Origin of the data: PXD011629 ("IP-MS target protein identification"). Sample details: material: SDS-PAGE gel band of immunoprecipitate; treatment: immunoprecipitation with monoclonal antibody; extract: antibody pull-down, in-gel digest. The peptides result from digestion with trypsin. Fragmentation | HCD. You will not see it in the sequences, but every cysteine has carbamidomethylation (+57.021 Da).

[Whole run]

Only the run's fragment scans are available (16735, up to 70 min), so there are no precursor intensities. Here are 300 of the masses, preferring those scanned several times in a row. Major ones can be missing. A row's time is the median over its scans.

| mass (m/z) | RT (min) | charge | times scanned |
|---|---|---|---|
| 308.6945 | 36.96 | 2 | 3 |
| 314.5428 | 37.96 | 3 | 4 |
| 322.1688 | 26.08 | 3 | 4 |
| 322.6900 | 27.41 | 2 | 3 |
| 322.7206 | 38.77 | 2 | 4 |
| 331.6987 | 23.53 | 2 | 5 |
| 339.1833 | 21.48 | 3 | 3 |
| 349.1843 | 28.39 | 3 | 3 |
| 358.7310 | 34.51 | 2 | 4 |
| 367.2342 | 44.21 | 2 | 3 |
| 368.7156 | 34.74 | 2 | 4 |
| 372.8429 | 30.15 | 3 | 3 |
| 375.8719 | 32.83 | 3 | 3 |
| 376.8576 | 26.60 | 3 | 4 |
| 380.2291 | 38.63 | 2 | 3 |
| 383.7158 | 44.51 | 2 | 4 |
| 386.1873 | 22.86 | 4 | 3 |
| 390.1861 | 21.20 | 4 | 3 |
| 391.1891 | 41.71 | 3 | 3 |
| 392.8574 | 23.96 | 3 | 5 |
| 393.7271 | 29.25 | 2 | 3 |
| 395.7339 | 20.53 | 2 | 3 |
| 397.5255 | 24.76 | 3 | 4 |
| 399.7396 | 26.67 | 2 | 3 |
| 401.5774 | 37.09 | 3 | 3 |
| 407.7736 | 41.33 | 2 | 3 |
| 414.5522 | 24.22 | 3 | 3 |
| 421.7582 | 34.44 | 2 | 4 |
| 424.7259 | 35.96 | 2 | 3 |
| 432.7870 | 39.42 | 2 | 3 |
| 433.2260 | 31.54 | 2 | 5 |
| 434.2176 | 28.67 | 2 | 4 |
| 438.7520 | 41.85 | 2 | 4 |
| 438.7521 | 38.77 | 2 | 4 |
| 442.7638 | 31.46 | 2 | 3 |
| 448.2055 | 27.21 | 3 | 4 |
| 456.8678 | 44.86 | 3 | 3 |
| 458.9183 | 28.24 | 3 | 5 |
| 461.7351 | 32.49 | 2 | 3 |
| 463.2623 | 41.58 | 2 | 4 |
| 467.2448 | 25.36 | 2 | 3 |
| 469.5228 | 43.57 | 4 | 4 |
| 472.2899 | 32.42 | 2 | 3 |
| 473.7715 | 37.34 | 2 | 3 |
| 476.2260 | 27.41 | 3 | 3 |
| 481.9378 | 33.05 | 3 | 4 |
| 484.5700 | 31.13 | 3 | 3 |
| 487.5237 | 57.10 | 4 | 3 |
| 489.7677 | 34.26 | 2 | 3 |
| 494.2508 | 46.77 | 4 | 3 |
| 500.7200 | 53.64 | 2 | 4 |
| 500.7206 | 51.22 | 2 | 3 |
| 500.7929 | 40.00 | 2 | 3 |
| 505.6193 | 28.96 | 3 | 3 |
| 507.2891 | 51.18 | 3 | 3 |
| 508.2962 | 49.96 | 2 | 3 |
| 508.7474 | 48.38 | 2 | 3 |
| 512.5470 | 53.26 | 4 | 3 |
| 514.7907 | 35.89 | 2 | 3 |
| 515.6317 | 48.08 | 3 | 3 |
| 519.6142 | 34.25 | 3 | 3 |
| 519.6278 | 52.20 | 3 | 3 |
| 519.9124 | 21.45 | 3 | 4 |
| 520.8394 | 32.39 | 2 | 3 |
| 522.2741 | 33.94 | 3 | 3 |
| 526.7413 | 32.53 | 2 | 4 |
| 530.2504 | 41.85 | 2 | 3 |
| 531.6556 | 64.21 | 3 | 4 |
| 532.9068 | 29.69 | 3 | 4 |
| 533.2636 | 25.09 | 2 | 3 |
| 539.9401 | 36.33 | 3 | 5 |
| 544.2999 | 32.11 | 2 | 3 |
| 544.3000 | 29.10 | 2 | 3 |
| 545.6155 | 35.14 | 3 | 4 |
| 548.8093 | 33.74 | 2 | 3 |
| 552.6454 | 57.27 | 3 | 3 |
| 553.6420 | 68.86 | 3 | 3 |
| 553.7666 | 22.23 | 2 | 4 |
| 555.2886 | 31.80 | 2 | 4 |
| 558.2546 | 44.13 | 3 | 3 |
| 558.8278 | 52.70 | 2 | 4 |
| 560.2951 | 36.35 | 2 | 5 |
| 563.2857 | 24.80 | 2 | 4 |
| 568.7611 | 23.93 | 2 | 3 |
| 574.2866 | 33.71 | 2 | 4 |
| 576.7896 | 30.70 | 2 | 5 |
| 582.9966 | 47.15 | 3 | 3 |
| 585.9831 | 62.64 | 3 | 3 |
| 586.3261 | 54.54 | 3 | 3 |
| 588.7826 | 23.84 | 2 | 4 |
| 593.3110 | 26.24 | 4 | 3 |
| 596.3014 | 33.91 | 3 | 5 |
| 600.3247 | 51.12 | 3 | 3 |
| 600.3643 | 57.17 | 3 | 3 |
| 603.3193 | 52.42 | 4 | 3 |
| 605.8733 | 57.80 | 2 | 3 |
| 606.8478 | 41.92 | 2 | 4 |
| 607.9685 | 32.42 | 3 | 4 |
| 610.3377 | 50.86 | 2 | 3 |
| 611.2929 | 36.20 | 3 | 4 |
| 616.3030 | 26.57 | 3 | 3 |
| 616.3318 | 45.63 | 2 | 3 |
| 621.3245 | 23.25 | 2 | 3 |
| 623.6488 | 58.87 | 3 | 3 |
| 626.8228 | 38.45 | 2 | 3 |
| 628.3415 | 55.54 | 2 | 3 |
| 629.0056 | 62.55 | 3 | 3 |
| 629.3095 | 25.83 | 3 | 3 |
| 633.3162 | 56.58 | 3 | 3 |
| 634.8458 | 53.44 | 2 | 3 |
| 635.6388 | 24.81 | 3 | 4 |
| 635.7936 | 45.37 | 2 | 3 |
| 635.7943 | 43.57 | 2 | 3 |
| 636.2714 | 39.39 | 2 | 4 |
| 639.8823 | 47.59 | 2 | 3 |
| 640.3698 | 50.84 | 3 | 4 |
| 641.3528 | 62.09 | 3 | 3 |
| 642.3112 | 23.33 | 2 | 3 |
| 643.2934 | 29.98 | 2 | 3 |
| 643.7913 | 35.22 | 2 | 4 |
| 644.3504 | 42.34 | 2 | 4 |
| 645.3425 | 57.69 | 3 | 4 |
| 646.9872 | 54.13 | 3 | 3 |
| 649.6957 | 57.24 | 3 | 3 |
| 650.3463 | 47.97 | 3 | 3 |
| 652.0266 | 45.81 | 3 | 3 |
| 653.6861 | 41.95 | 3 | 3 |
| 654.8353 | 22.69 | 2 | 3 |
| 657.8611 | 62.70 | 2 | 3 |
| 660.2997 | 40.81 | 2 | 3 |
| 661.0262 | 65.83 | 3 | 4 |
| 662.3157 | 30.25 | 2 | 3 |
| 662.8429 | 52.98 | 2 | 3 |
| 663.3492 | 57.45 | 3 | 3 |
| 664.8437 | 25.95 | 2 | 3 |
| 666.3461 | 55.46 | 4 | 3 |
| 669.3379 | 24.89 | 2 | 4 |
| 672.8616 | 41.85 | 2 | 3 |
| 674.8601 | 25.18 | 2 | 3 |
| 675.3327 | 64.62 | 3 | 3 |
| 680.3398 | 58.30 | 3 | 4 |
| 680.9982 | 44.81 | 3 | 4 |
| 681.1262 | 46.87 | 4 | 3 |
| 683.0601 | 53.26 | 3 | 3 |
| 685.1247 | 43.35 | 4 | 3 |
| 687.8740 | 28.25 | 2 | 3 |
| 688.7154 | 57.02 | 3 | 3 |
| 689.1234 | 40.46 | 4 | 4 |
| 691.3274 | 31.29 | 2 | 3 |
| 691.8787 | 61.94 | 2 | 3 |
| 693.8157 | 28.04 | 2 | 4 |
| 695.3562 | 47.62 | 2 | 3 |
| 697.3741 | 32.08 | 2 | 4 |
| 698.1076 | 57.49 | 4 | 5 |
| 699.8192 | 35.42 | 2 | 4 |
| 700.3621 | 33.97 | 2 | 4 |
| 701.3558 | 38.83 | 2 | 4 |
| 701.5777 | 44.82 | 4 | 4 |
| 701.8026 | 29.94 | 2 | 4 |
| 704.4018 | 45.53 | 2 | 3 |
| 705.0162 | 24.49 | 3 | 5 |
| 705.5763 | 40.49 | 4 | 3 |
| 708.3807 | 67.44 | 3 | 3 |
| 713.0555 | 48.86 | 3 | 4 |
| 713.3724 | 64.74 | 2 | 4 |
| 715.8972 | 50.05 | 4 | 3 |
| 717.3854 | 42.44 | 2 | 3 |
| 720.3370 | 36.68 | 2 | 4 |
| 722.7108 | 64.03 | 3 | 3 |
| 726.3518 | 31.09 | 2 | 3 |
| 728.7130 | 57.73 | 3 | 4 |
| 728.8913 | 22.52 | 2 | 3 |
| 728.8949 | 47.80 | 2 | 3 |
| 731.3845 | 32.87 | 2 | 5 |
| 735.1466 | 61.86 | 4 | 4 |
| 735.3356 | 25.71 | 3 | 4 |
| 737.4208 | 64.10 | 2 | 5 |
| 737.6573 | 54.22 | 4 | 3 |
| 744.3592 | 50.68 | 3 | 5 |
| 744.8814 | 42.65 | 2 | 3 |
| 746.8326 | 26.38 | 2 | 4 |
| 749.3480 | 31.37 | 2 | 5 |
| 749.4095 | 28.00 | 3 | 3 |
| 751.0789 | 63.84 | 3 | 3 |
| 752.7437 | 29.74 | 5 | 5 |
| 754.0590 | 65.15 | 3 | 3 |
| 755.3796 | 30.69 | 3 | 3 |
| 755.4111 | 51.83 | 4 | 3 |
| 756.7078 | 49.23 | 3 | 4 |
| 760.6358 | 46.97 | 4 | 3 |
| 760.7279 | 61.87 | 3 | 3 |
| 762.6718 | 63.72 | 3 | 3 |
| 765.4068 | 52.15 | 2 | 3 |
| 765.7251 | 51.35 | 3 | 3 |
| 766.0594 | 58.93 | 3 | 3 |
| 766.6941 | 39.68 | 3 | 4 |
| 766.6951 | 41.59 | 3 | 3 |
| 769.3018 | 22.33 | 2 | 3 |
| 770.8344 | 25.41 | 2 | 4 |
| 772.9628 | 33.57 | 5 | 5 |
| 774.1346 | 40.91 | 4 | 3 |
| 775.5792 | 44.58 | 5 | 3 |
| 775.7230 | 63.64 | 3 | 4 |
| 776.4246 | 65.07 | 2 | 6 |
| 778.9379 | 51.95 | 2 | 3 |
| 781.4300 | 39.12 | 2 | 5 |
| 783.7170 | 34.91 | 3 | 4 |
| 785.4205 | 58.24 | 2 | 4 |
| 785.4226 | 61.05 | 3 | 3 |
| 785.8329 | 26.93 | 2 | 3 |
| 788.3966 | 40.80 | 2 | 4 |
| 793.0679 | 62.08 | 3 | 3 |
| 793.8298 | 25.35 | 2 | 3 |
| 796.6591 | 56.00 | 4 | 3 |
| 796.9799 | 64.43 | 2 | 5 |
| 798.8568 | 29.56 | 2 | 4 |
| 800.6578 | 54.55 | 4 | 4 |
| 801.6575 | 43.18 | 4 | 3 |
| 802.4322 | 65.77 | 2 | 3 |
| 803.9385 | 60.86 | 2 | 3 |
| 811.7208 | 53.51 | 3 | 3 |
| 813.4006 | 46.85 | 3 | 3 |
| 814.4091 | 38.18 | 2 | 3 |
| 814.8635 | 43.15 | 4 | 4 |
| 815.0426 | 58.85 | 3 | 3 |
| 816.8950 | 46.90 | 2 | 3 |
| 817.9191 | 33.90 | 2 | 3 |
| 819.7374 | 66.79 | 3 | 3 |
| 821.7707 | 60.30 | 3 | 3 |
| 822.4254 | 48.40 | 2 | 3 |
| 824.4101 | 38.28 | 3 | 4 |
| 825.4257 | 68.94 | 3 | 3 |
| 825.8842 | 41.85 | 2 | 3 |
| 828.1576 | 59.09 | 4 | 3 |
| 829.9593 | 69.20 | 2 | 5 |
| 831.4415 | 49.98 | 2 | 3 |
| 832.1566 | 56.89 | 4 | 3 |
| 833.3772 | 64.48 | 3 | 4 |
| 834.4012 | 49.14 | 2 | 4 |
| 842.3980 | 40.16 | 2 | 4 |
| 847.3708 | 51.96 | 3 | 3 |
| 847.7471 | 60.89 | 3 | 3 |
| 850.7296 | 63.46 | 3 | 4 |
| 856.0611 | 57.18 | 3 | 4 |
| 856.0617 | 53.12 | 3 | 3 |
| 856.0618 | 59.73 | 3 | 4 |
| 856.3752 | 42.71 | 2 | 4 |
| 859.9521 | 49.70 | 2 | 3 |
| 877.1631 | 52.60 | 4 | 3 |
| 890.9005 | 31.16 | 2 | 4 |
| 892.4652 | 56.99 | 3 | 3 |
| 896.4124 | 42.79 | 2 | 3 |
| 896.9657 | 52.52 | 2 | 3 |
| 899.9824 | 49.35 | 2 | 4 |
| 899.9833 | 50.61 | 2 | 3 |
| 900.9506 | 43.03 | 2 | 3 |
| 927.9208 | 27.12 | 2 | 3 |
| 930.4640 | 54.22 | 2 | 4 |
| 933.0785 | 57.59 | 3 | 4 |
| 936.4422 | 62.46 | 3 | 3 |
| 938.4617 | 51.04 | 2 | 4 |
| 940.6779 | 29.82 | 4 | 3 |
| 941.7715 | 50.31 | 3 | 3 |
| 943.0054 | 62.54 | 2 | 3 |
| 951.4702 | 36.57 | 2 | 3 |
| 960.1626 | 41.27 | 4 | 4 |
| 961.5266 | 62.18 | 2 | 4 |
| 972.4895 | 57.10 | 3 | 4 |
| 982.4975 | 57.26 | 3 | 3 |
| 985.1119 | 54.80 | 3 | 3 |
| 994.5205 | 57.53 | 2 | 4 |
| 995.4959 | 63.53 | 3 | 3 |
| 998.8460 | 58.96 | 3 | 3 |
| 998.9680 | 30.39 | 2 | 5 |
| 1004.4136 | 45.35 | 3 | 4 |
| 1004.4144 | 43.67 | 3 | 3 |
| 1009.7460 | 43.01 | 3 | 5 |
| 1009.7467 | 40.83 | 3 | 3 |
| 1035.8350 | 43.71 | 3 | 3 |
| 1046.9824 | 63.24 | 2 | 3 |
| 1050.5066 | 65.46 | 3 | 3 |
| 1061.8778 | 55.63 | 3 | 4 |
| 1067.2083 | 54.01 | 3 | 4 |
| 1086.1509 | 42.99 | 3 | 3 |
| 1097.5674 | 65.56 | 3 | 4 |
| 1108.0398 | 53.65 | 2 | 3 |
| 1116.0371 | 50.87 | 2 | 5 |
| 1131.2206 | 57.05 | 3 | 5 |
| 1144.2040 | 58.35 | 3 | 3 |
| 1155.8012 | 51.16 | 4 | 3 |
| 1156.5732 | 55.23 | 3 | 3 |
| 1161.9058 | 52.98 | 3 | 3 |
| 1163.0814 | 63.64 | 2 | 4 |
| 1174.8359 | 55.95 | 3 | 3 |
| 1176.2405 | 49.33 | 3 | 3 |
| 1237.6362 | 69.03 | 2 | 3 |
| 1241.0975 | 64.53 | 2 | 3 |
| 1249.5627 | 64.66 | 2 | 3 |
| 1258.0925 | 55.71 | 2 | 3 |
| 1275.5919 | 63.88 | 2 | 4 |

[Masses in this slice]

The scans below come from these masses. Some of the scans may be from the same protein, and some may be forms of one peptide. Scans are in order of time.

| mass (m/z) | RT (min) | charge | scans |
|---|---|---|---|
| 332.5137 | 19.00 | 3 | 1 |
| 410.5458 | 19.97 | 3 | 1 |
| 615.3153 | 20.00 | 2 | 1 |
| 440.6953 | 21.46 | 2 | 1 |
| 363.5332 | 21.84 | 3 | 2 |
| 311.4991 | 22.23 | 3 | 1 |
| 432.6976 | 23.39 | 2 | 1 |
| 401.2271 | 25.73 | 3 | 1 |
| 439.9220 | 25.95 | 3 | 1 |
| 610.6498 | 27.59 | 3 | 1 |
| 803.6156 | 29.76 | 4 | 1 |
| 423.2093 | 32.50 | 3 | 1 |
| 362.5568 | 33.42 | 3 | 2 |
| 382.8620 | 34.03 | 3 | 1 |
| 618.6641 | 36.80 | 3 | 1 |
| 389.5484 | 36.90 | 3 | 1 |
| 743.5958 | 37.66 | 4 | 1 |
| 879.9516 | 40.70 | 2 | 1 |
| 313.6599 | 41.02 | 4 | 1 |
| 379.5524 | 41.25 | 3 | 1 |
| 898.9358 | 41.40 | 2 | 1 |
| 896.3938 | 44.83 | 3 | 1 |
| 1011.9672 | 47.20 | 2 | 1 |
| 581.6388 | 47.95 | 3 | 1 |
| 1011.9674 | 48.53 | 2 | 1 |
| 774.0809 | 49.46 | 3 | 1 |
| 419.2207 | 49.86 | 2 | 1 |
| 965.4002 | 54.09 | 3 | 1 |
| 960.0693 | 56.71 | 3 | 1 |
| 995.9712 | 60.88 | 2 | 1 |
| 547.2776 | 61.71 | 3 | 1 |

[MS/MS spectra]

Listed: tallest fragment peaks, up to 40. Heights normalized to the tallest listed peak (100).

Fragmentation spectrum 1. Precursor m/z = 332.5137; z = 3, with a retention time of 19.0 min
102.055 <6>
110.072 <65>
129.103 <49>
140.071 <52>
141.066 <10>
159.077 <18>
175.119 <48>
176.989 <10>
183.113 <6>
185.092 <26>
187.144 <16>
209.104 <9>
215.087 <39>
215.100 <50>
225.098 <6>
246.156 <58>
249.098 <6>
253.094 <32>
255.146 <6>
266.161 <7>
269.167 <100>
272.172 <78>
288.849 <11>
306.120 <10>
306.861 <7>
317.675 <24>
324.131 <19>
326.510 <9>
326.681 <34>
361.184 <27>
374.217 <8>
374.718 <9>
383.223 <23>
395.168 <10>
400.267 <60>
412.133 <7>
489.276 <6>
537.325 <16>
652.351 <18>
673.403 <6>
Matched peaks:
  102.055 a1+
  110.072 Imm-H
  175.119 y1+
  225.098 internal DH-CO
  253.094 internal DH
  255.146 y2-NH3+
  266.161 internal HK
  269.167 y4++
  272.172 y2+
  317.675 y5-H2O++
  326.510 precursor-H2O+++
  326.681 y5++
  374.217 y6-H2O++
  383.223 y6++
  400.267 y3+
  537.325 y4+
  652.351 y5+
Top hit: ETLDHKPR
Confidence: 0.99
Protein: Dolichyl-diphosphooligosaccharide--protein glycosyltransferase subunit STT3B (STT3B, Q8TCJ2, Homo sapiens)
Probable second peptide in the scan: GEHALKDAR/3 at m/z 332.85, with y2+ 246.156, b3+ 324.131, y3+ 361.184, b4+ 395.168, y4+ 489.276, y6+ 673.403

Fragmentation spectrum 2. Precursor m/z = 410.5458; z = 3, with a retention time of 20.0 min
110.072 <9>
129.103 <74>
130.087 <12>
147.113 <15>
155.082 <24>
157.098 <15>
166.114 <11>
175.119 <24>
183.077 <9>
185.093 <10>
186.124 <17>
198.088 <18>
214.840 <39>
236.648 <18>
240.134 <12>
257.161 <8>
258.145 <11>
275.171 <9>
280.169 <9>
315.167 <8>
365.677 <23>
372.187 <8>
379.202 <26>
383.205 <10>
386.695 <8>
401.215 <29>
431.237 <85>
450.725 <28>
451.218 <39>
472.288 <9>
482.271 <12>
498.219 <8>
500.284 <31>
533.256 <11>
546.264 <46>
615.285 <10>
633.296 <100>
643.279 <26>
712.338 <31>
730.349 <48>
Matched peaks:
  157.098 internal PS-CO
  175.119 y1+
  185.093 internal PS
  186.124 b2+
  240.134 internal SAV-H2O
  258.145 internal SAV
  315.167 internal GSAV
  365.677 y7++
  383.205 b5-H2O+
  401.215 b5+
  431.237 y4+
  472.288 a6+
  482.271 b6-H2O+
  500.284 b6+
  546.264 y5+
  615.285 y6-H2O+
  633.296 y6+
  712.338 y7-H2O+
  730.349 y7+
Top hit: GKGSAVPSDGQAR
Confidence: 0.99
Protein: Single-stranded DNA-binding protein 3 (SSBP3, Q9BWW4, Homo sapiens)

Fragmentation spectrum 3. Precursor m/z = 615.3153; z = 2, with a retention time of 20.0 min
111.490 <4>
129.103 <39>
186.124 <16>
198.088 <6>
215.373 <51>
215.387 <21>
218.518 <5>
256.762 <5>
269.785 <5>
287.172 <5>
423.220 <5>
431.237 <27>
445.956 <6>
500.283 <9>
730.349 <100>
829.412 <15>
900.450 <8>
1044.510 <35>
The same neutral mass as scan 2, in a different charge state and at about the same time. The peaks in common include scan 2's b2+, b6+, y4+ and y7+.
Matched peaks:
  186.124 b2+
  431.237 y4+
  500.283 b6+
  730.349 y7+
  829.412 y8+
  900.450 y9+
  1044.510 y11+
Top hit: GKGSAVPSDGQAR
Confidence: 0.90
Protein: Single-stranded DNA-binding protein 3 (SSBP3, Q9BWW4, Homo sapiens)

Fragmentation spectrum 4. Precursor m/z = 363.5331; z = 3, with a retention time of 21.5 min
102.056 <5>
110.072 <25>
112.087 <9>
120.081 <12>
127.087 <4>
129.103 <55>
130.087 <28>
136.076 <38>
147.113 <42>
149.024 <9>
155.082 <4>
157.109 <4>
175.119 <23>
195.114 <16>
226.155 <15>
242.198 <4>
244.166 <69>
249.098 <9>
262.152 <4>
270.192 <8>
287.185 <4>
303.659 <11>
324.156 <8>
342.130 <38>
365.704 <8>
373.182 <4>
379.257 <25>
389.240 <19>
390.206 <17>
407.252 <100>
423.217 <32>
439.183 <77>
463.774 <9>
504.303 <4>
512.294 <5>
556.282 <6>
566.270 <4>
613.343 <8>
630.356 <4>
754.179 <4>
Matched peaks:
  102.056 Imm-E
  110.072 Imm-H
  112.087 Imm-R-NH3
  127.087 b2-NH3++
  129.103 y1-H2O+
  130.087 y1-NH3+
  147.113 y1+
  195.114 internal PP
  226.155 y2-H2O+
  242.198 a2+
  244.166 y2+
  270.192 b2+
  324.156 internal PPE
  342.130 internal PED
  365.704 b6++
  379.257 a3+
  389.240 b3-H2O+
  407.252 b3+
  423.217 b7++
  439.183 internal PPED
  504.303 b4+
Top hit: RLHPPEDPK
Confidence: 0.99
Protein: Zinc finger protein DPF3 (DPF3, Q92784, Homo sapiens)

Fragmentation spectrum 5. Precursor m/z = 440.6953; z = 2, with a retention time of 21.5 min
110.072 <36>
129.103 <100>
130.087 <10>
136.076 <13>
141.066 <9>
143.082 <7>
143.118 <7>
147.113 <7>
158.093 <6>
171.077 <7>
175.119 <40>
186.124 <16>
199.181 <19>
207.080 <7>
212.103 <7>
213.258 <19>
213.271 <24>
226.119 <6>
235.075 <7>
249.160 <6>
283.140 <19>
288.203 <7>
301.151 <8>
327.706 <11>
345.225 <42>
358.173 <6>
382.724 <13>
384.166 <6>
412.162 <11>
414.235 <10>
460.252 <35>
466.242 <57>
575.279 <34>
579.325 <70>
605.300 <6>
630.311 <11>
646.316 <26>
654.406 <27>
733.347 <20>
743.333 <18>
Matched peaks:
  158.093 y1-NH3+
  171.077 b2-CH4SO+
  175.119 y1+
  207.080 a2+
  235.075 b2+
  288.203 y2+
  345.225 y3+
  358.173 y7-H2O++
  460.252 y4+
  575.279 y5+
  646.316 y6+
  733.347 y7+
Top hit: M[+15.9949]SADDGIR
Confidence: 0.99
Protein: Beta-2-syntrophin (SNTB2, Q13425, Homo sapiens)

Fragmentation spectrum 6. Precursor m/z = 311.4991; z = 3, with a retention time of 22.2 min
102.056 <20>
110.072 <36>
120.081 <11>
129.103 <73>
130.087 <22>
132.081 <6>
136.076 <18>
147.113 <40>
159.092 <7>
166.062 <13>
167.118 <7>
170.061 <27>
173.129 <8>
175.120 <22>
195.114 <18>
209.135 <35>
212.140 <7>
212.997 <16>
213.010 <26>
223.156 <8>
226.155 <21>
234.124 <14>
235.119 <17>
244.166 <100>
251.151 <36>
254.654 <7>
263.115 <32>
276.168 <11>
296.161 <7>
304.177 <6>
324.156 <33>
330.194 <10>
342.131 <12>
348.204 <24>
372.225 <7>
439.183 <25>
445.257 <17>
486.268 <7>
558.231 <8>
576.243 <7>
Against scan 4, the neutral mass is about 156.10 Da lighter. Shared peaks include scan 4's y1+ and y2+. Shifted by that mass: scan 4's b3+ to 251.151 (b2+ here), b4+ to 348.204 (b3+ here).
Matched peaks:
  102.056 Imm-E
  110.072 Imm-H
  129.103 y1-H2O+
  130.087 y1-NH3+
  147.113 y1+
  223.156 a2+
  226.155 y2-H2O+
  244.166 y2+
  251.151 b2+
  324.156 internal PPE
  330.194 b3-H2O+
  342.131 internal PED
  348.204 b3+
  439.183 internal PPED
  445.257 b4+
Top hit: LHPPEDPK
Confidence: 0.99
Protein: Zinc finger protein DPF3 (DPF3, Q92784, Homo sapiens)

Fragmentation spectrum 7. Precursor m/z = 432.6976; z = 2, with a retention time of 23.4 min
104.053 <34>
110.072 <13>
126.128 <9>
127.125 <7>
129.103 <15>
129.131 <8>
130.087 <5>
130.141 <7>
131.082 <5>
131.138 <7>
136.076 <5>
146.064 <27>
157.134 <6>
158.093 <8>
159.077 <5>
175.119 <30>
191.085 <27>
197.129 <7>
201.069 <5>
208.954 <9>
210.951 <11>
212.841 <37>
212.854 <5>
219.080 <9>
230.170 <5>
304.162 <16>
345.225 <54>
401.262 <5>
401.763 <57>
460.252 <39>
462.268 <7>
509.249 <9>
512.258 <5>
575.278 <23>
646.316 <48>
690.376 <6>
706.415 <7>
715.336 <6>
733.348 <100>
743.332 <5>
Compared with scan 5, this peptide measures about 16.00 Da lighter. Recurring here: that scan's y1+, y3+, y4+, y5+, y6+ and y7+. Shifted by that mass: that scan's b2+ to 219.080.
Matched peaks:
  104.053 Imm-M
  131.082 internal SA-CO
  158.093 y1-NH3+
  159.077 internal SA
  175.119 y1+
  191.085 a2+
  201.069 b2-H2O+
  219.080 b2+
  345.225 y3+
  460.252 y4+
  575.278 y5+
  646.316 y6+
  715.336 y7-H2O+
  733.348 y7+
Top hit: MSADDGIR
Confidence: 0.99
Protein: Beta-2-syntrophin (SNTB2, Q13425, Homo sapiens)

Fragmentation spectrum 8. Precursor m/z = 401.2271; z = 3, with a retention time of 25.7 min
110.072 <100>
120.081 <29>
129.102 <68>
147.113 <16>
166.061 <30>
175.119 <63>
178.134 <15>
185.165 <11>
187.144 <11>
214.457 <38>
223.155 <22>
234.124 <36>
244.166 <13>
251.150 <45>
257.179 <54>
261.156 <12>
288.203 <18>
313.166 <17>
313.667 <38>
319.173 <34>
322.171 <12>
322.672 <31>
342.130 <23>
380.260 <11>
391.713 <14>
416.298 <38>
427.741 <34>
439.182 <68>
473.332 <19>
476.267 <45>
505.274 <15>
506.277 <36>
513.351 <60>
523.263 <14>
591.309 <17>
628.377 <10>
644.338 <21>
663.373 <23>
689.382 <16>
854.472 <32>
Compared with scan 6, the neutral mass is about 269.18 Da heavier. The peaks in common include scan 6's b2+. Shifted by that mass: scan 6's y1+ to 416.298 (y3+ here), y2+ to 513.351 (y4+ here).
Matched peaks:
  110.072 Imm-H
  175.119 y1+
  223.155 a2+
  251.150 b2+
  257.179 y4++
  288.203 y2+
  342.130 internal PED
  416.298 y3+
  427.741 y7++
  439.182 internal PPED
  476.267 y8++
  505.274 b9-H2O++
  513.351 y4+
  628.377 y5+
  854.472 y7+
Top hit: LHPPEDPKLR
Confidence: 0.99
Protein: Zinc finger protein DPF3 (DPF3, Q92784, Homo sapiens)

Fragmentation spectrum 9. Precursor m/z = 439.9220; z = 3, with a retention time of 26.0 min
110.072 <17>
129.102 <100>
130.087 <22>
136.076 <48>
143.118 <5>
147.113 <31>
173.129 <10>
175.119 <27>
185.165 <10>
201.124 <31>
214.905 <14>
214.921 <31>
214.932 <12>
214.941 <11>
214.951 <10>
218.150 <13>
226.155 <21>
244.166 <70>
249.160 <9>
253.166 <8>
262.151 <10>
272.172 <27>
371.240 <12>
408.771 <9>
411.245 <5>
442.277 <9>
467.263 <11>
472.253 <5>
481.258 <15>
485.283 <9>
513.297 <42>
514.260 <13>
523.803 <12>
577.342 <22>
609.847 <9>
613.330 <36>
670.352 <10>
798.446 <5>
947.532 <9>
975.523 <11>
Matched peaks:
  129.102 y1-H2O+
  130.087 y1-NH3+
  136.076 Imm-Y
  147.113 y1+
  185.165 a2+
  226.155 y2-H2O+
  244.166 y2+
  472.253 b8-H2O++
  481.258 b8++
  514.260 internal LREN[+0.9840]
  609.847 y10++
  613.330 b5+
  670.352 b6+
  798.446 b7+
Top hit: VLREN[+0.9840]GKYIPK
Confidence: 0.98
Protein: ER membrane protein complex subunit 3 (EMC3, Q9P0I2, Homo sapiens)

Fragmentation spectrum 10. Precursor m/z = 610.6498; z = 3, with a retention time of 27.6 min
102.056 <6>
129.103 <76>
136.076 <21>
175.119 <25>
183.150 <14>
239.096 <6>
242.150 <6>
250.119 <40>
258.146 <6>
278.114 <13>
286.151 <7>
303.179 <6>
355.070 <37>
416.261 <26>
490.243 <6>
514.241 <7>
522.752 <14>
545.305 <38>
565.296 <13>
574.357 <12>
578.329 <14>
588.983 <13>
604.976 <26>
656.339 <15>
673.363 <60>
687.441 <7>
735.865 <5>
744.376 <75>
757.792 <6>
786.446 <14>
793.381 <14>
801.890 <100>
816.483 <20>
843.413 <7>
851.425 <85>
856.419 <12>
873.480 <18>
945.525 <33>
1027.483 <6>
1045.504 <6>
Matched peaks:
  102.056 Imm-E
  175.119 y1+
  242.150 internal IQ
  286.151 y2-NH3+
  303.179 y2+
  416.261 y3+
  514.241 b9-NH3++
  522.752 b9++
  545.305 y4+
  604.976 precursor-NH3+++
  656.339 y5-NH3+
  673.363 y5+
  735.865 y12-NH3++
  744.376 y12++
  786.446 y6+
  793.381 y13-NH3++
  801.890 y13++
  851.425 y14++
  873.480 y7+
Top hit: KVDAREEESIQEIQR
Confidence: 0.99
Protein: Zinc finger protein DPF3 (DPF3, Q92784, Homo sapiens)

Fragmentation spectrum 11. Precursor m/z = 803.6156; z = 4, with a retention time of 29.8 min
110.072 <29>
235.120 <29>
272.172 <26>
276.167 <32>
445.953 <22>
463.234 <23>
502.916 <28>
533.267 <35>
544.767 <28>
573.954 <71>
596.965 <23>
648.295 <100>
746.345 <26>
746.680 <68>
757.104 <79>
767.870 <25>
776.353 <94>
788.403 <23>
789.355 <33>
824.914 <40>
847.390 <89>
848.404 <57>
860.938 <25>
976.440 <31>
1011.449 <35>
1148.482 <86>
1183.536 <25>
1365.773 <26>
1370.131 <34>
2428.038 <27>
Matched peaks:
  110.072 Imm-H
  276.167 y2+
  463.234 b8++
  533.267 y4+
  544.767 b9++
  648.295 y5+
  767.870 b13++
  776.353 y6+
  788.403 b7+
  847.390 y7+
  976.440 y8+
  1148.482 y10+
Top hit: NRPGLSYHYAHTHLASEEGDEAQDQETR
Confidence: 0.90
Protein: Zinc finger protein DPF3 (DPF3, Q92784, Homo sapiens)

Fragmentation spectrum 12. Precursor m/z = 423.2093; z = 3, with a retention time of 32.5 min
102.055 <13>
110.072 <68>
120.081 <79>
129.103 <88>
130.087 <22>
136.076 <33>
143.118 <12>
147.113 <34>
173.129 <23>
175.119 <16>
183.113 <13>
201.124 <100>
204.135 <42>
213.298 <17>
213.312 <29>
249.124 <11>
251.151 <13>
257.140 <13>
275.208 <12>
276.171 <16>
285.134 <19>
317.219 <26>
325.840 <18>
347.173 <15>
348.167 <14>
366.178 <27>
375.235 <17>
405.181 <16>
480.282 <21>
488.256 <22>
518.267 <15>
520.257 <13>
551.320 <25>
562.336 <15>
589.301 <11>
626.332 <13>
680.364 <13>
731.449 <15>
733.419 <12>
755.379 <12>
Matched peaks:
  102.055 Imm-E
  110.072 Imm-H
  120.081 Imm-F
  129.103 y1-H2O+
  130.087 y1-NH3+
  147.113 y1+
  201.124 a2+
  275.208 y2+
  347.173 y8+++
  348.167 b3-H2O+
  366.178 b3+
  488.256 y8-CH4SO++
  520.257 y8++
  562.336 y5-CH4SO+
  626.332 y5+
  755.379 y6+
Top hit: DLHFEGM[+15.9949]FKK
Confidence: 0.99
Protein: ER membrane protein complex subunit 3 (EMC3, Q9P0I2, Homo sapiens)

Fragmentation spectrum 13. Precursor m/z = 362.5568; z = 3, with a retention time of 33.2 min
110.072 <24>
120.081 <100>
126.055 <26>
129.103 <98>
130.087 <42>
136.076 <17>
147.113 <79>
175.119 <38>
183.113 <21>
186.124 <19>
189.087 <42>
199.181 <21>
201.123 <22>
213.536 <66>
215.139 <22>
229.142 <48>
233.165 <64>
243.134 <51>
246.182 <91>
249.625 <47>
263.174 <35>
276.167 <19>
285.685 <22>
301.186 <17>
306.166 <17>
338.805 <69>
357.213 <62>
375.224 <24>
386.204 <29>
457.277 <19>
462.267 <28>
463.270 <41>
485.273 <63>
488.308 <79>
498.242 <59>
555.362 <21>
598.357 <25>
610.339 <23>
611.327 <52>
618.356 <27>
Matched peaks:
  129.103 y1-H2O+
  130.087 y1-NH3+
  147.113 y1+
  246.182 y2+
  357.213 y3-H2O+
  375.224 y3+
  386.204 b4+
  457.277 a5+
  485.273 b5+
  488.308 y4+
  598.357 b6+
Top hit: AGKEVLLEVK
Confidence: 0.99
Protein: Beta-2-syntrophin (SNTB2, Q13425, Homo sapiens) (or a close relative)

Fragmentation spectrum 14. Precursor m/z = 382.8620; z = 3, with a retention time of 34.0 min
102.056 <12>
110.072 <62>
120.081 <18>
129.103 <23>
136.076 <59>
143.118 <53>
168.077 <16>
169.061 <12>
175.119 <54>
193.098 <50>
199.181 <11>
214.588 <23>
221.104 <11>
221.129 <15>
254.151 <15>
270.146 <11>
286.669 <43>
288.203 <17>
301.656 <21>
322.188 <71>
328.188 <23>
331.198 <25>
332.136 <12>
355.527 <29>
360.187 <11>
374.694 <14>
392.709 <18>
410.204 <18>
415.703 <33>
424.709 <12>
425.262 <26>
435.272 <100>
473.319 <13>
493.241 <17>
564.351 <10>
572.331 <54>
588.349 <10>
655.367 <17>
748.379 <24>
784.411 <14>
Matched peaks:
  102.056 Imm-E
  110.072 Imm-H
  120.081 Imm-F
  168.077 b2-H2O+
  169.061 b2-NH3+
  175.119 y1+
  286.669 y4++
  322.188 y2+
  328.188 y5-CH4SO++
  360.187 y5++
  392.709 y6-CH4SO++
  410.204 b4-H2O+
  415.703 y6-H2O++
  424.709 y6++
  435.272 y3+
  572.331 y4+
  655.367 y5-CH4SO+
  784.411 y6-CH4SO+
Top hit: QGIEM[+15.9949]HLFR
Confidence: 0.99
Protein: Beta-2-syntrophin (SNTB2, Q13425, Homo sapiens)

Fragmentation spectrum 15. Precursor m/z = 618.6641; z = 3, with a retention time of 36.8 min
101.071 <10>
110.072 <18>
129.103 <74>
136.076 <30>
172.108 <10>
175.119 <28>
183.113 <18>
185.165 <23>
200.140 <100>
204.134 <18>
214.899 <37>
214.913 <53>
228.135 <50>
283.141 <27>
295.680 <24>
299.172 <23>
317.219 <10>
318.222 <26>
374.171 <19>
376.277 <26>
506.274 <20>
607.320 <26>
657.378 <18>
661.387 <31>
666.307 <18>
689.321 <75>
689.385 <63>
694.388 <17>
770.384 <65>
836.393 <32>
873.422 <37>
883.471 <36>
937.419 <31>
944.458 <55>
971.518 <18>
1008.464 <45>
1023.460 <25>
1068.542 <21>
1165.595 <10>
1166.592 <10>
Matched peaks:
  101.071 Imm-Q
  110.072 Imm-H
  136.076 Imm-Y
  172.108 y3++
  175.119 y1+
  283.141 internal PGQ
  299.172 internal GQL
  506.274 y4+
  607.320 y5+
  661.387 a7+
  689.385 b7+
  770.384 y6+
  883.471 y7+
  971.518 b10+
  1068.542 y9+
  1165.595 y10+
  1166.592 y10+ M+1
Top hit: HRGPGLAPGQLYTYPAR
Confidence: 0.90
Close rivals: HRGPGLAPGQIYTYPAR - 0.10
The I/L forms fit the peaks equally well.
Protein: Zinc finger protein DPF3 (DPF3, Q92784, Homo sapiens) (or a close relative)

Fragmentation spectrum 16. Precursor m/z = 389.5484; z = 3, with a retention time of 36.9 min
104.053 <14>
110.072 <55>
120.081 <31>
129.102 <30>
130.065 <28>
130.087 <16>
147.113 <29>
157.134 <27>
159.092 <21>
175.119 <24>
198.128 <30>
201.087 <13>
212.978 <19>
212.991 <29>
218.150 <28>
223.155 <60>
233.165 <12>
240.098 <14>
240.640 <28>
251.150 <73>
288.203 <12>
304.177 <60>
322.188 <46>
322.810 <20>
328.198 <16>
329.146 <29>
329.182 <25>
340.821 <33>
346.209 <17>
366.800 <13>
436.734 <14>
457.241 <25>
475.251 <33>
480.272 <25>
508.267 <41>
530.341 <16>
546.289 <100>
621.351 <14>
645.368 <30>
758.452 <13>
Matched peaks:
  110.072 Imm-H
  129.102 y1-H2O+
  130.087 y1-NH3+
  147.113 y1+
  159.092 Imm-W
  201.087 internal AE
  218.150 y2+
  223.155 a2+
  251.150 b2+
  304.177 b3-H2O+
  322.188 b3+
  328.198 y3-H2O+
  329.146 internal AEQ
  329.182 y3-NH3+
  346.209 y3+
  457.241 y4-H2O+
  475.251 y4+
  480.272 a4+
  508.267 b4+
  546.289 y5+
  621.351 b5+
Top hit: HIAWLAEQAK
Confidence: 0.99
Protein: Beta-2-syntrophin (SNTB2, Q13425, Homo sapiens)

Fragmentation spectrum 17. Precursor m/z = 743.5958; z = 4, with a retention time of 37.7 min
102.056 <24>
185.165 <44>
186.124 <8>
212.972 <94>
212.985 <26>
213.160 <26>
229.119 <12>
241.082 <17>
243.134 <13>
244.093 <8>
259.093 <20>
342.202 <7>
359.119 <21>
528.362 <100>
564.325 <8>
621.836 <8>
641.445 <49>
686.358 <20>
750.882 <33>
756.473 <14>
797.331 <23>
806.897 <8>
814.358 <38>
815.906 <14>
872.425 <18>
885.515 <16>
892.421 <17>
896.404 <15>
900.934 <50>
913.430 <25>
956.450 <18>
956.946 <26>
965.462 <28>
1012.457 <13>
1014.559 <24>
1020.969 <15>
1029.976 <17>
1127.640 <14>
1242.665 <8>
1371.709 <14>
Matched peaks:
  102.056 Imm-E
  185.165 a2+
  213.160 b2+
  229.119 internal VE
  241.082 internal EE-H2O
  243.134 internal LE
  244.093 internal EN
  259.093 internal EE
  342.202 b3+
  359.119 internal END
  528.362 y4+
  564.325 y9++
  621.836 y10++
  641.445 y5+
  686.358 y11++
  750.882 y12++
  756.473 y6+
  797.331 b7-NH3+
  806.897 y13-NH3++
  814.358 b7+
  872.425 y14++
  885.515 y7+
  892.421 y15-NH3++
  896.404 b8-NH3+
  900.934 y15++
  913.430 b8+
  956.450 y16-H2O++
  956.946 y16-NH3++
  965.462 y16++
  1014.559 y8+
  1020.969 y17-H2O++
  1029.976 y17++
  1127.640 y9+
  1242.665 y10+
  1371.709 y11+
Top hit: VLENDENVEEGNEEEDLEEDIPKRK
Confidence: 0.99
Protein: Zinc finger protein DPF3 (DPF3, Q92784, Homo sapiens)

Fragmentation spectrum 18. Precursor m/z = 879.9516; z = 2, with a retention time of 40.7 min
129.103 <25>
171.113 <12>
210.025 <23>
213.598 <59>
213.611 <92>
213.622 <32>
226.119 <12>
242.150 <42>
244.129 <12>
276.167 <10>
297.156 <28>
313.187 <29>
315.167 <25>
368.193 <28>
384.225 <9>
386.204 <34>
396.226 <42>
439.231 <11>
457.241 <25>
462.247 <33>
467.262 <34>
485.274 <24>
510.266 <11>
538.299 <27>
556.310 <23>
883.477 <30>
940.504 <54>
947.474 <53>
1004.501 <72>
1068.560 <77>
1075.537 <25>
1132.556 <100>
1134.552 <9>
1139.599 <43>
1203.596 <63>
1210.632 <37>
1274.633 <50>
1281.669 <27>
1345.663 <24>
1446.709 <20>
Matched peaks:
  171.113 b2+
  226.119 internal AGP
  242.150 b3+
  244.129 internal AAT
  276.167 y2+
  297.156 internal AGPA
  313.187 b4+
  315.167 internal AAAT
  396.226 b5-H2O+
  462.247 y3+
  467.262 b6-H2O+
  485.274 b6+
  538.299 b7-H2O+
  556.310 b7+
  883.477 y8-CH4SO+
  940.504 y9-CH4SO+
  947.474 y8+
  1004.501 y9+
  1068.560 y11-CH4SO+
  1075.537 y10+
  1132.556 y11+
  1139.599 y12-CH4SO+
  1203.596 y12+
  1210.632 y13-CH4SO+
  1274.633 y13+
  1281.669 y14-CH4SO+
  1345.663 y14+
  1446.709 y15+
Top hit: VAAATAAAGAGPAM[+15.9949]AVWTR
Confidence: 0.99
Protein: Beta-2-syntrophin (SNTB2, Q13425, Homo sapiens)

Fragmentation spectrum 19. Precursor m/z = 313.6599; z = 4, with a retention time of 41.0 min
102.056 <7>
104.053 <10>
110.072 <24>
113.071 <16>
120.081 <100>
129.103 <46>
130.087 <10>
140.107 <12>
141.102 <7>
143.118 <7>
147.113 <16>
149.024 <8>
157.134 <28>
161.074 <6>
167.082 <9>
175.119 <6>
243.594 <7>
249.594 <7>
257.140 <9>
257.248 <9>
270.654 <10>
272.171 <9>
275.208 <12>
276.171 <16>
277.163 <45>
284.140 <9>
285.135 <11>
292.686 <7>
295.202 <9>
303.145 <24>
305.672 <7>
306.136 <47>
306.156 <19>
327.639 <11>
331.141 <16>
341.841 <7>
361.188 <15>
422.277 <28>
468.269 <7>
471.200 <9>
Compared with scan 12, this peptide measures about 16.00 Da lighter. Shared peaks include that scan's y1+ and y2+. Shifted by that mass, divided by the ion's charge: that scan's y8+++ to 341.841.
Matched peaks:
  102.056 Imm-E
  104.053 Imm-M
  110.072 Imm-H
  120.081 Imm-F
  129.103 y1-H2O+
  130.087 y1-NH3+
  147.113 y1+
  257.140 internal HF-CO
  275.208 y2+
  276.171 internal FK
  277.163 y4++
  285.135 internal HF
  305.672 y5++
  341.841 y8+++
  361.188 y6-H2O++
  422.277 y3+
  471.200 internal HFEG
Top hit: DLHFEGMFKK
Confidence: 0.99
Protein: ER membrane protein complex subunit 3 (EMC3, Q9P0I2, Homo sapiens)

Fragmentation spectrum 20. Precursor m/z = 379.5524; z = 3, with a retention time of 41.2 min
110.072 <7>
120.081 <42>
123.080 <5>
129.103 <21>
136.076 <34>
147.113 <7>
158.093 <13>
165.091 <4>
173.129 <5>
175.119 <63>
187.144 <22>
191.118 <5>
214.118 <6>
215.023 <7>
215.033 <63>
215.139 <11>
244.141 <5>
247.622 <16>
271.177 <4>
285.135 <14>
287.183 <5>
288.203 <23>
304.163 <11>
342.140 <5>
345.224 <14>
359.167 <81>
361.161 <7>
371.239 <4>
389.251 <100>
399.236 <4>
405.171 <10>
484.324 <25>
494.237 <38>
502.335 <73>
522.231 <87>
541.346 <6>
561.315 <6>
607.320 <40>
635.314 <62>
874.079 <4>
Matched peaks:
  136.076 Imm-Y
  158.093 y1-NH3+
  175.119 y1+
  187.144 internal LT-CO
  215.139 internal LT
  244.141 b2+
  271.177 y2-NH3+
  288.203 y2+
  342.140 b3-NH3+
  359.167 b3+
  371.239 y3-H2O+
  389.251 y3+
  484.324 y4-H2O+
  494.237 a4+
  502.335 y4+
  522.231 b4+
  607.320 a5+
  635.314 b5+
Top hit: SRDYLLTLR
Confidence: 0.99
Protein: Transmembrane protein 39B (TMEM39B, Q9GZU3, Homo sapiens)

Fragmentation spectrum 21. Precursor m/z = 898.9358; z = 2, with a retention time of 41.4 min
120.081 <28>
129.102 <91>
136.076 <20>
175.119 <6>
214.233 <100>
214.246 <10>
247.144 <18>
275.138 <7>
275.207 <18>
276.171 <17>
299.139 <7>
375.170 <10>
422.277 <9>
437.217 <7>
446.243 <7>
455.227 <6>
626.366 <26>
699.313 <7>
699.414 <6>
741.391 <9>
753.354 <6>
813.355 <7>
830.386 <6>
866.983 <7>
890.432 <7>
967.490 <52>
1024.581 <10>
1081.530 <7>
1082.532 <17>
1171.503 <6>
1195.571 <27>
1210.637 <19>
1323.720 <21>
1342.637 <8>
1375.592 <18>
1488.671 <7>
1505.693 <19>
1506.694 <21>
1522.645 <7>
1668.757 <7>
Matched peaks:
  120.081 Imm-F
  129.102 y1-H2O+
  136.076 Imm-Y
  275.138 b2-NH3+
  275.207 y2+
  276.171 internal FK
  422.277 y3+
  437.217 b3-H2O+
  455.227 b3+
  626.366 y5+
  699.313 b5-NH3+
  741.391 y6+
  753.354 y12++
  813.355 b6-NH3+
  830.386 b6+
  967.490 y8+
  1081.530 y9+
  1171.503 b9+
  1195.571 y10+
  1342.637 y11+
  1375.592 b11+
  1488.671 y12-NH3+
  1505.693 y12+
  1506.694 y12+ M+1
  1668.757 y13+
Top hit: KYYFNNPEDGFFKK
Confidence: 0.99
Protein: ER membrane protein complex subunit 3 (EMC3, Q9P0I2, Homo sapiens)

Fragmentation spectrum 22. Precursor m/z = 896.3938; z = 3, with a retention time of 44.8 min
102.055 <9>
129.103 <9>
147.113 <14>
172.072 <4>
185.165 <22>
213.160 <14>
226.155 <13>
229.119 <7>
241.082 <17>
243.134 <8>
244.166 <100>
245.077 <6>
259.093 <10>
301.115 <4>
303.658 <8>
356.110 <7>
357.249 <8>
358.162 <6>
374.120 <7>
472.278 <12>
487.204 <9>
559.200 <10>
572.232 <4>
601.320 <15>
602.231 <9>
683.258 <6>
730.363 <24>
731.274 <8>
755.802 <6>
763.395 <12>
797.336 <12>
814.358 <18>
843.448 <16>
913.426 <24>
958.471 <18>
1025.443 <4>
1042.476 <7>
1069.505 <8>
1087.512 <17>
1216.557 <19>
Compared with scan 17, the neutral mass is about 284.19 Da lighter. Shared peaks include scan 17's b2+, b7+ and b8+. Moved by the same mass: scan 17's y4+ to 244.166 (y2+ here), y5+ to 357.249 (y3+ here), y6+ to 472.278 (y4+ here), y7+ to 601.320 (y5+ here), y8+ to 730.363 (y6+ here).
Matched peaks:
  102.055 Imm-E
  129.103 y1-H2O+
  147.113 y1+
  172.072 internal GN
  185.165 a2+
  213.160 b2+
  226.155 y2-H2O+
  229.119 internal VE
  241.082 internal EE-H2O
  243.134 internal LE
  244.166 y2+
  245.077 internal DE
  259.093 internal EE
  301.115 internal EGN
  356.110 internal EED-H2O
  357.249 y3+
  358.162 internal VEE
  374.120 internal EED
  472.278 y4+
  487.204 internal EEDL
  601.320 y5+
  730.363 y6+
  797.336 b7-NH3+
  814.358 b7+
  843.448 y7+
  913.426 b8+
  958.471 y8+
  1025.443 b9-NH3+
  1042.476 b9+
  1069.505 y9-H2O+
  1087.512 y9+
  1216.557 y10+
Top hit: VLENDENVEEGNEEEDLEEDIPK
Confidence: 0.99
Protein: Zinc finger protein DPF3 (DPF3, Q92784, Homo sapiens)

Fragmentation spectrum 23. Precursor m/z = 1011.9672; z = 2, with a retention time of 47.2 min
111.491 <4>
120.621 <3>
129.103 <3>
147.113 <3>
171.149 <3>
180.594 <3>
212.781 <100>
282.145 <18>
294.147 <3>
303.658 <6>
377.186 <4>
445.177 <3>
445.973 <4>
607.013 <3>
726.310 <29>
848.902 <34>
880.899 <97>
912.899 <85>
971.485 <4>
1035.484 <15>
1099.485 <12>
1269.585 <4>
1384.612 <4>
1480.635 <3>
Matched peaks:
  129.103 y1-H2O+
  147.113 y1+
  171.149 a2+
  282.145 internal PPS
  294.147 y2+
  445.177 internal PMTD
  880.899 y16-CH4SO++
  912.899 y16++
  1035.484 y9-CH4SO+
  1099.485 y9+
  1269.585 b12+
Top hit: VVPPSPMTDPTM[+15.9949]LTDMM[+15.9949]K
Confidence: 0.70
Close rivals: VVPPSPMTDPTMLTDM[+15.9949]M[+15.9949]K - 0.10; VVPPSPMTDPTM[+15.9949]LTDM[+15.9949]MK - 0.05
The site of the modification is ambiguous.
Protein: ER membrane protein complex subunit 3 (EMC3, Q9P0I2, Homo sapiens)

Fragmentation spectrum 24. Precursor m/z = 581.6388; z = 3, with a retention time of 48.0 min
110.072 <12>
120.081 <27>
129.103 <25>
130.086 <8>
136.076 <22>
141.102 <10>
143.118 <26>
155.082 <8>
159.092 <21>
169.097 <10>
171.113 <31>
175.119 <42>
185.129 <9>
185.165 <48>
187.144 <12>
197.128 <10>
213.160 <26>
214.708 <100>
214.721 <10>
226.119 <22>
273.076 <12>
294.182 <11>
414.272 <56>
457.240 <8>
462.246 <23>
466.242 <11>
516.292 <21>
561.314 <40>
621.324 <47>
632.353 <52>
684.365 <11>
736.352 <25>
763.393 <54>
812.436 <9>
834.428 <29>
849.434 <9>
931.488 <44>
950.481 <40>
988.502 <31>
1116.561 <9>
Relative to scan 18, the neutral mass is about 15.99 Da lighter. Recurring here: that scan's b2+ and y3+. Shifted by that mass: that scan's y8+ to 931.488, y9+ to 988.502, y11+ to 1116.561.
Matched peaks:
  141.102 internal PA-CO
  143.118 a2+
  155.082 internal GP
  159.092 Imm-W
  169.097 internal PA
  171.113 b2+
  175.119 y1+
  226.119 internal AGP
  457.240 y8-H2O++
  462.246 y3+
  466.242 y8++
  561.314 y4+
  632.353 y5+
  684.365 b9+
  763.393 y6+
  812.436 b11+
  834.428 y7+
  931.488 y8+
  988.502 y9+
  1116.561 y11+
Top hit: VAAATAAAGAGPAMAVWTR
Confidence: 0.99
Protein: Beta-2-syntrophin (SNTB2, Q13425, Homo sapiens)

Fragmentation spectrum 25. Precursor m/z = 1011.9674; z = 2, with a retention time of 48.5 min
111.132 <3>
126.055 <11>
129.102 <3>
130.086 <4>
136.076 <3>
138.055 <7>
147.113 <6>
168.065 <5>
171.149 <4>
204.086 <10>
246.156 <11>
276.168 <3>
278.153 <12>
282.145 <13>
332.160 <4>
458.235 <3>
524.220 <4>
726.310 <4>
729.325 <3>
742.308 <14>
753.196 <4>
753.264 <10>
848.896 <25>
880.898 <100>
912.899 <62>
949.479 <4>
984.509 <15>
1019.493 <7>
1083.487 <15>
Matched peaks:
  129.102 y1-H2O+
  130.086 y1-NH3+
  147.113 y1+
  171.149 a2+
  278.153 y2+
  282.145 internal PPS
  524.220 y4+
  880.898 y16-CH4SO++
  912.899 y16++
  1019.493 b10-H2O+
  1083.487 y9+
Top hit: VVPPSPM[+15.9949]TDPTM[+15.9949]LTDMMK
Confidence: 0.90
Protein: ER membrane protein complex subunit 3 (EMC3, Q9P0I2, Homo sapiens)

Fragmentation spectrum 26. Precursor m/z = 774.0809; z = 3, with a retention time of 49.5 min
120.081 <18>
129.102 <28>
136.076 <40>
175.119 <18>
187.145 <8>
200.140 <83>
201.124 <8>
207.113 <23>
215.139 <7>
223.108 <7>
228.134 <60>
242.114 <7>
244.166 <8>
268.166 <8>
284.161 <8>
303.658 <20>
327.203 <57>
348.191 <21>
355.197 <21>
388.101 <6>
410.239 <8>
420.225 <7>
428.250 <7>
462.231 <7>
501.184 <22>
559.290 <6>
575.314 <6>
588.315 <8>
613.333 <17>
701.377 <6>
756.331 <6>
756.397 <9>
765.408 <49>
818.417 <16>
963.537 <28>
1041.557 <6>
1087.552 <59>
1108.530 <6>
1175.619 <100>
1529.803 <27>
Matched peaks:
  129.102 y1-H2O+
  136.076 Imm-Y
  187.145 internal TI-CO
  200.140 a2+
  201.124 internal VT
  215.139 internal TI
  228.134 b2+
  242.114 internal PSG
  268.166 internal GIP
  327.203 b3+
  355.197 internal PSGI
  410.239 b4-H2O+
  428.250 b4+
  588.315 y10++
  756.397 y14-H2O++
  765.408 y14++
  963.537 y8+
  1175.619 y10+
  1529.803 y14+
Top hit: NLVTISYPSGIPDGQLQAYRK
Confidence: 0.90
Protein: Ufm1-specific protease 2 (UFSP2, Q9NUQ7, Homo sapiens)

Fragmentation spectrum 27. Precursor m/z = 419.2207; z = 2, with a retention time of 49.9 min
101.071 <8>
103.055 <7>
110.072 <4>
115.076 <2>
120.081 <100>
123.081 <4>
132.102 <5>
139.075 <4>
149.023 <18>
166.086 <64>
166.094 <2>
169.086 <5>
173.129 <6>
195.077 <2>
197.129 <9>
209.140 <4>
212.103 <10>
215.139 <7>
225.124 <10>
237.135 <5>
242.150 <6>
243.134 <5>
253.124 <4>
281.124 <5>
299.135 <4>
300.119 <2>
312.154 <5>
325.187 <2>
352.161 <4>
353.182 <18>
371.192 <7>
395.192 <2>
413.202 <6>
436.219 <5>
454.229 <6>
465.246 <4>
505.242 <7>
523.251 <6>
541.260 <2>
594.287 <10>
Matched peaks:
  101.071 Imm-Q
  120.081 Imm-F
  166.086 y1+
  215.139 a2+
  225.124 b2-H2O+
  242.150 internal LQ
  243.134 b2+
  353.182 b3-H2O+
  371.192 b3+
  454.229 b4-H2O+
  541.260 b5-H2O+
Top hit: ELQTSIF
Confidence: 0.85
Protein: ER membrane protein complex subunit 3 (EMC3, Q9P0I2, Homo sapiens)

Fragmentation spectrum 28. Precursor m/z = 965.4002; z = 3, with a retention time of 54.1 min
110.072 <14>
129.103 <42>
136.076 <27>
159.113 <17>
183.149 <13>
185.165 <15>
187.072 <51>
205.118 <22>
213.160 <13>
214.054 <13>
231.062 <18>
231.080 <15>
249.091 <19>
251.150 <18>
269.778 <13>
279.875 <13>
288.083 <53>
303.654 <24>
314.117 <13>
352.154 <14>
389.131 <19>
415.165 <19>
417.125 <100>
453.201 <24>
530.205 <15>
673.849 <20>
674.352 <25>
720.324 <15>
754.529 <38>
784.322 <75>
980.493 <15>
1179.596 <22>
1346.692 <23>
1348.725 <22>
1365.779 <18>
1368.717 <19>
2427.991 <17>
Matched peaks:
  110.072 Imm-H
  136.076 Imm-Y
  205.118 y2+
  231.062 b2+
  288.083 b3+
  352.154 y3+
  389.131 a4+
  417.125 b4+
  453.201 y4+
  530.205 b5+
  720.324 y7-CH4SO+
  784.322 y7+
Top hit: DDGELGGNFLHSFQNDNYSPSM[+15.9949]TM[+15.9949]SV
Confidence: 0.90
Protein: Single-stranded DNA-binding protein 3 (SSBP3, Q9BWW4, Homo sapiens)

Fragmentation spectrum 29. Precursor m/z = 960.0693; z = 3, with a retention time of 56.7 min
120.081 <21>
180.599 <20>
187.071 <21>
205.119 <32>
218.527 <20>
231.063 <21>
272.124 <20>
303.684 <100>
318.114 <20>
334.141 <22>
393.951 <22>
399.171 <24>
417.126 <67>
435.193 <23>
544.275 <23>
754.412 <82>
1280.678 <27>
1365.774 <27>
Matched peaks:
  120.081 Imm-F
  205.119 y2+
  231.063 b2+
  272.124 internal SPS
  334.141 y3-H2O+
  417.126 b4+
  435.193 y4-H2O+
Top hit: DDGELGGNFLHSFQNDNYSPSMTM[+15.9949]SV
Confidence: 0.35
Close rivals: DDGELGGNFLHSFQNDNYSPSM[+15.9949]TMSV - 0.25
The site of the modification is ambiguous.
Protein: Single-stranded DNA-binding protein 3 (SSBP3, Q9BWW4, Homo sapiens), if the peptide is right

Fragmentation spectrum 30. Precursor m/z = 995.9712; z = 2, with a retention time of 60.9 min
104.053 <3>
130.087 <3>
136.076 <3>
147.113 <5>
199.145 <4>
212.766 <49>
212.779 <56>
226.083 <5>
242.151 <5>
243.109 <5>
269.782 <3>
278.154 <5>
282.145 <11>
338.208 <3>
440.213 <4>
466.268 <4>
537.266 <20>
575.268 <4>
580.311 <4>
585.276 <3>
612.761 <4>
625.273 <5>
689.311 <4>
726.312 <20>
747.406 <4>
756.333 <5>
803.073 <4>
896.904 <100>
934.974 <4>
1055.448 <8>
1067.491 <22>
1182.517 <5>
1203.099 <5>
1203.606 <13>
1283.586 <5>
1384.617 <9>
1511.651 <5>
Relative to scan 25, this peptide measures about 31.99 Da lighter. Shared peaks include scan 25's y1+ and y2+. Shifted by that mass, divided by the ion's charge: that scan's y16++ to 896.904.
Matched peaks:
  104.053 Imm-M
  130.087 y1-NH3+
  147.113 y1+
  199.145 b2+
  278.154 y2+
  282.145 internal PPS
  625.273 y5+
  756.333 y13++
  896.904 y16++
  1067.491 y9+
  1182.517 y10+
  1283.586 y11+
  1511.651 y13+
Top hit: VVPPSPMTDPTMLTDMMK
Confidence: 0.90
Protein: ER membrane protein complex subunit 3 (EMC3, Q9P0I2, Homo sapiens)

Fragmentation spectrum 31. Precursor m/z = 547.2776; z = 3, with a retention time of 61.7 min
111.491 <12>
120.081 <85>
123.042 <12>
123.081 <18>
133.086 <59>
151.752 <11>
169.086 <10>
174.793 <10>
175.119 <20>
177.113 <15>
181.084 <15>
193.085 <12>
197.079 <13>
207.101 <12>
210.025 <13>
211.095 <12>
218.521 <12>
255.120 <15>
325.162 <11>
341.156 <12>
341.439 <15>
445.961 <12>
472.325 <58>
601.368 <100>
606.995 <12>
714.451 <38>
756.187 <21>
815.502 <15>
Matched peaks:
  120.081 Imm-F
  175.119 y1+
  472.325 y4+
  601.368 y5+
  714.451 y6+
  815.502 y7+
Top hit: DGFTSESTTLEALLR
Confidence: 0.90
Protein: Zinc finger protein DPF3 (DPF3, Q92784, Homo sapiens)

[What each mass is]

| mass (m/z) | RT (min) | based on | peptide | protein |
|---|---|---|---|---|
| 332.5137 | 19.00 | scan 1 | ETLDHKPR | STT3B |
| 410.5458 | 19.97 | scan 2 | GKGSAVPSDGQAR | SSBP3 |
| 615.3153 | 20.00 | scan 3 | GKGSAVPSDGQAR | SSBP3 |
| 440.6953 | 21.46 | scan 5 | M[+15.9949]SADDGIR | SNTB2 |
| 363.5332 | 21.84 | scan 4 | RLHPPEDPK | DPF3 |
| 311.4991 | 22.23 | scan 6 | LHPPEDPK | DPF3 |
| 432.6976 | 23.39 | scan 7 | MSADDGIR | SNTB2 |
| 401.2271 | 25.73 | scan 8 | LHPPEDPKLR | DPF3 |
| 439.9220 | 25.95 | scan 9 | VLREN[+0.9840]GKYIPK | EMC3 |
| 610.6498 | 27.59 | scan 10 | KVDAREEESIQEIQR | DPF3 |
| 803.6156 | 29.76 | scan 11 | NRPGLSYHYAHTHLASEEGDEAQDQETR | DPF3 |
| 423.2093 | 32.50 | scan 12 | DLHFEGM[+15.9949]FKK | EMC3 |
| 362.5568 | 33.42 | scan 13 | AGKEVLLEVK | SNTB2 (or a close relative) |
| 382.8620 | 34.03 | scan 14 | QGIEM[+15.9949]HLFR | SNTB2 |
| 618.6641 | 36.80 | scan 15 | HRGPGLAPGQLYTYPAR | DPF3 (or a close relative) |
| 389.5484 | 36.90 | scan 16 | HIAWLAEQAK | SNTB2 |
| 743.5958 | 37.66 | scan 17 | VLENDENVEEGNEEEDLEEDIPKRK | DPF3 |
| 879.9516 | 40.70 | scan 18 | VAAATAAAGAGPAM[+15.9949]AVWTR | SNTB2 |
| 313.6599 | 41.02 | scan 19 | DLHFEGMFKK | EMC3 |
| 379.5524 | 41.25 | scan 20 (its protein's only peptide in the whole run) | SRDYLLTLR | TMEM39B (rests on one peptide) |
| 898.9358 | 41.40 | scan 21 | KYYFNNPEDGFFKK | EMC3 |
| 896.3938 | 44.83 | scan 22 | VLENDENVEEGNEEEDLEEDIPK | DPF3 |
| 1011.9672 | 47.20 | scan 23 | VVPPSPMTDPTM[+15.9949]LTDMM[+15.9949]K (site uncertain) | EMC3 |
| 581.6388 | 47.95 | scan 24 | VAAATAAAGAGPAMAVWTR | SNTB2 |
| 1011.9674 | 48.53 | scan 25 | VVPPSPM[+15.9949]TDPTM[+15.9949]LTDMMK | EMC3 |
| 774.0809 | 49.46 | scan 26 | NLVTISYPSGIPDGQLQAYRK | UFSP2 |
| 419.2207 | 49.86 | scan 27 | ELQTSIF | EMC3 |
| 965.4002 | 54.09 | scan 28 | DDGELGGNFLHSFQNDNYSPSM[+15.9949]TM[+15.9949]SV | SSBP3 |
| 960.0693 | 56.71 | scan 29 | DDGELGGNFLHSFQNDNYSPSMTM[+15.9949]SV (only a guess) | SSBP3, if the peptide is right |
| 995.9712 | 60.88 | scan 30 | VVPPSPMTDPTMLTDMMK | EMC3 |
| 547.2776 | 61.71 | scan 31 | DGFTSESTTLEALLR | DPF3 |

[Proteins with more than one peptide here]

- Scans 2, 3 and 28: 2 peptides of Single-stranded DNA-binding protein 3 (SSBP3, Q9BWW4, Homo sapiens). These scans cover residues 5-17 and 363-388 of its 388 residues. Scan 29 may belong here too.
- Scans 4, 6, 8, 10, 11, 15, 17, 22 and 31: 9 peptides of Zinc finger protein DPF3 (DPF3, Q92784, Homo sapiens). These scans cover residues 61-77, 84-94, 109-123, 130-169 and 209-236 of its 378 residues. 1 of the peptides could also come from a close relative.
- Scans 5, 7, 13, 14, 16, 18 and 24: 5 peptides of Beta-2-syntrophin (SNTB2, Q13425, Homo sapiens). These scans cover residues 3-21, 186-195, 328-337, 410-418 and 490-497 of its 540 residues. 1 of the peptides could also come from a close relative.
- Scans 9, 12, 19, 21, 23, 25, 27 and 30: 5 peptides of ER membrane protein complex subunit 3 (EMC3, Q9P0I2, Homo sapiens). These scans cover residues 60-70, 77-90, 95-112 and 245-261 of its 261 residues.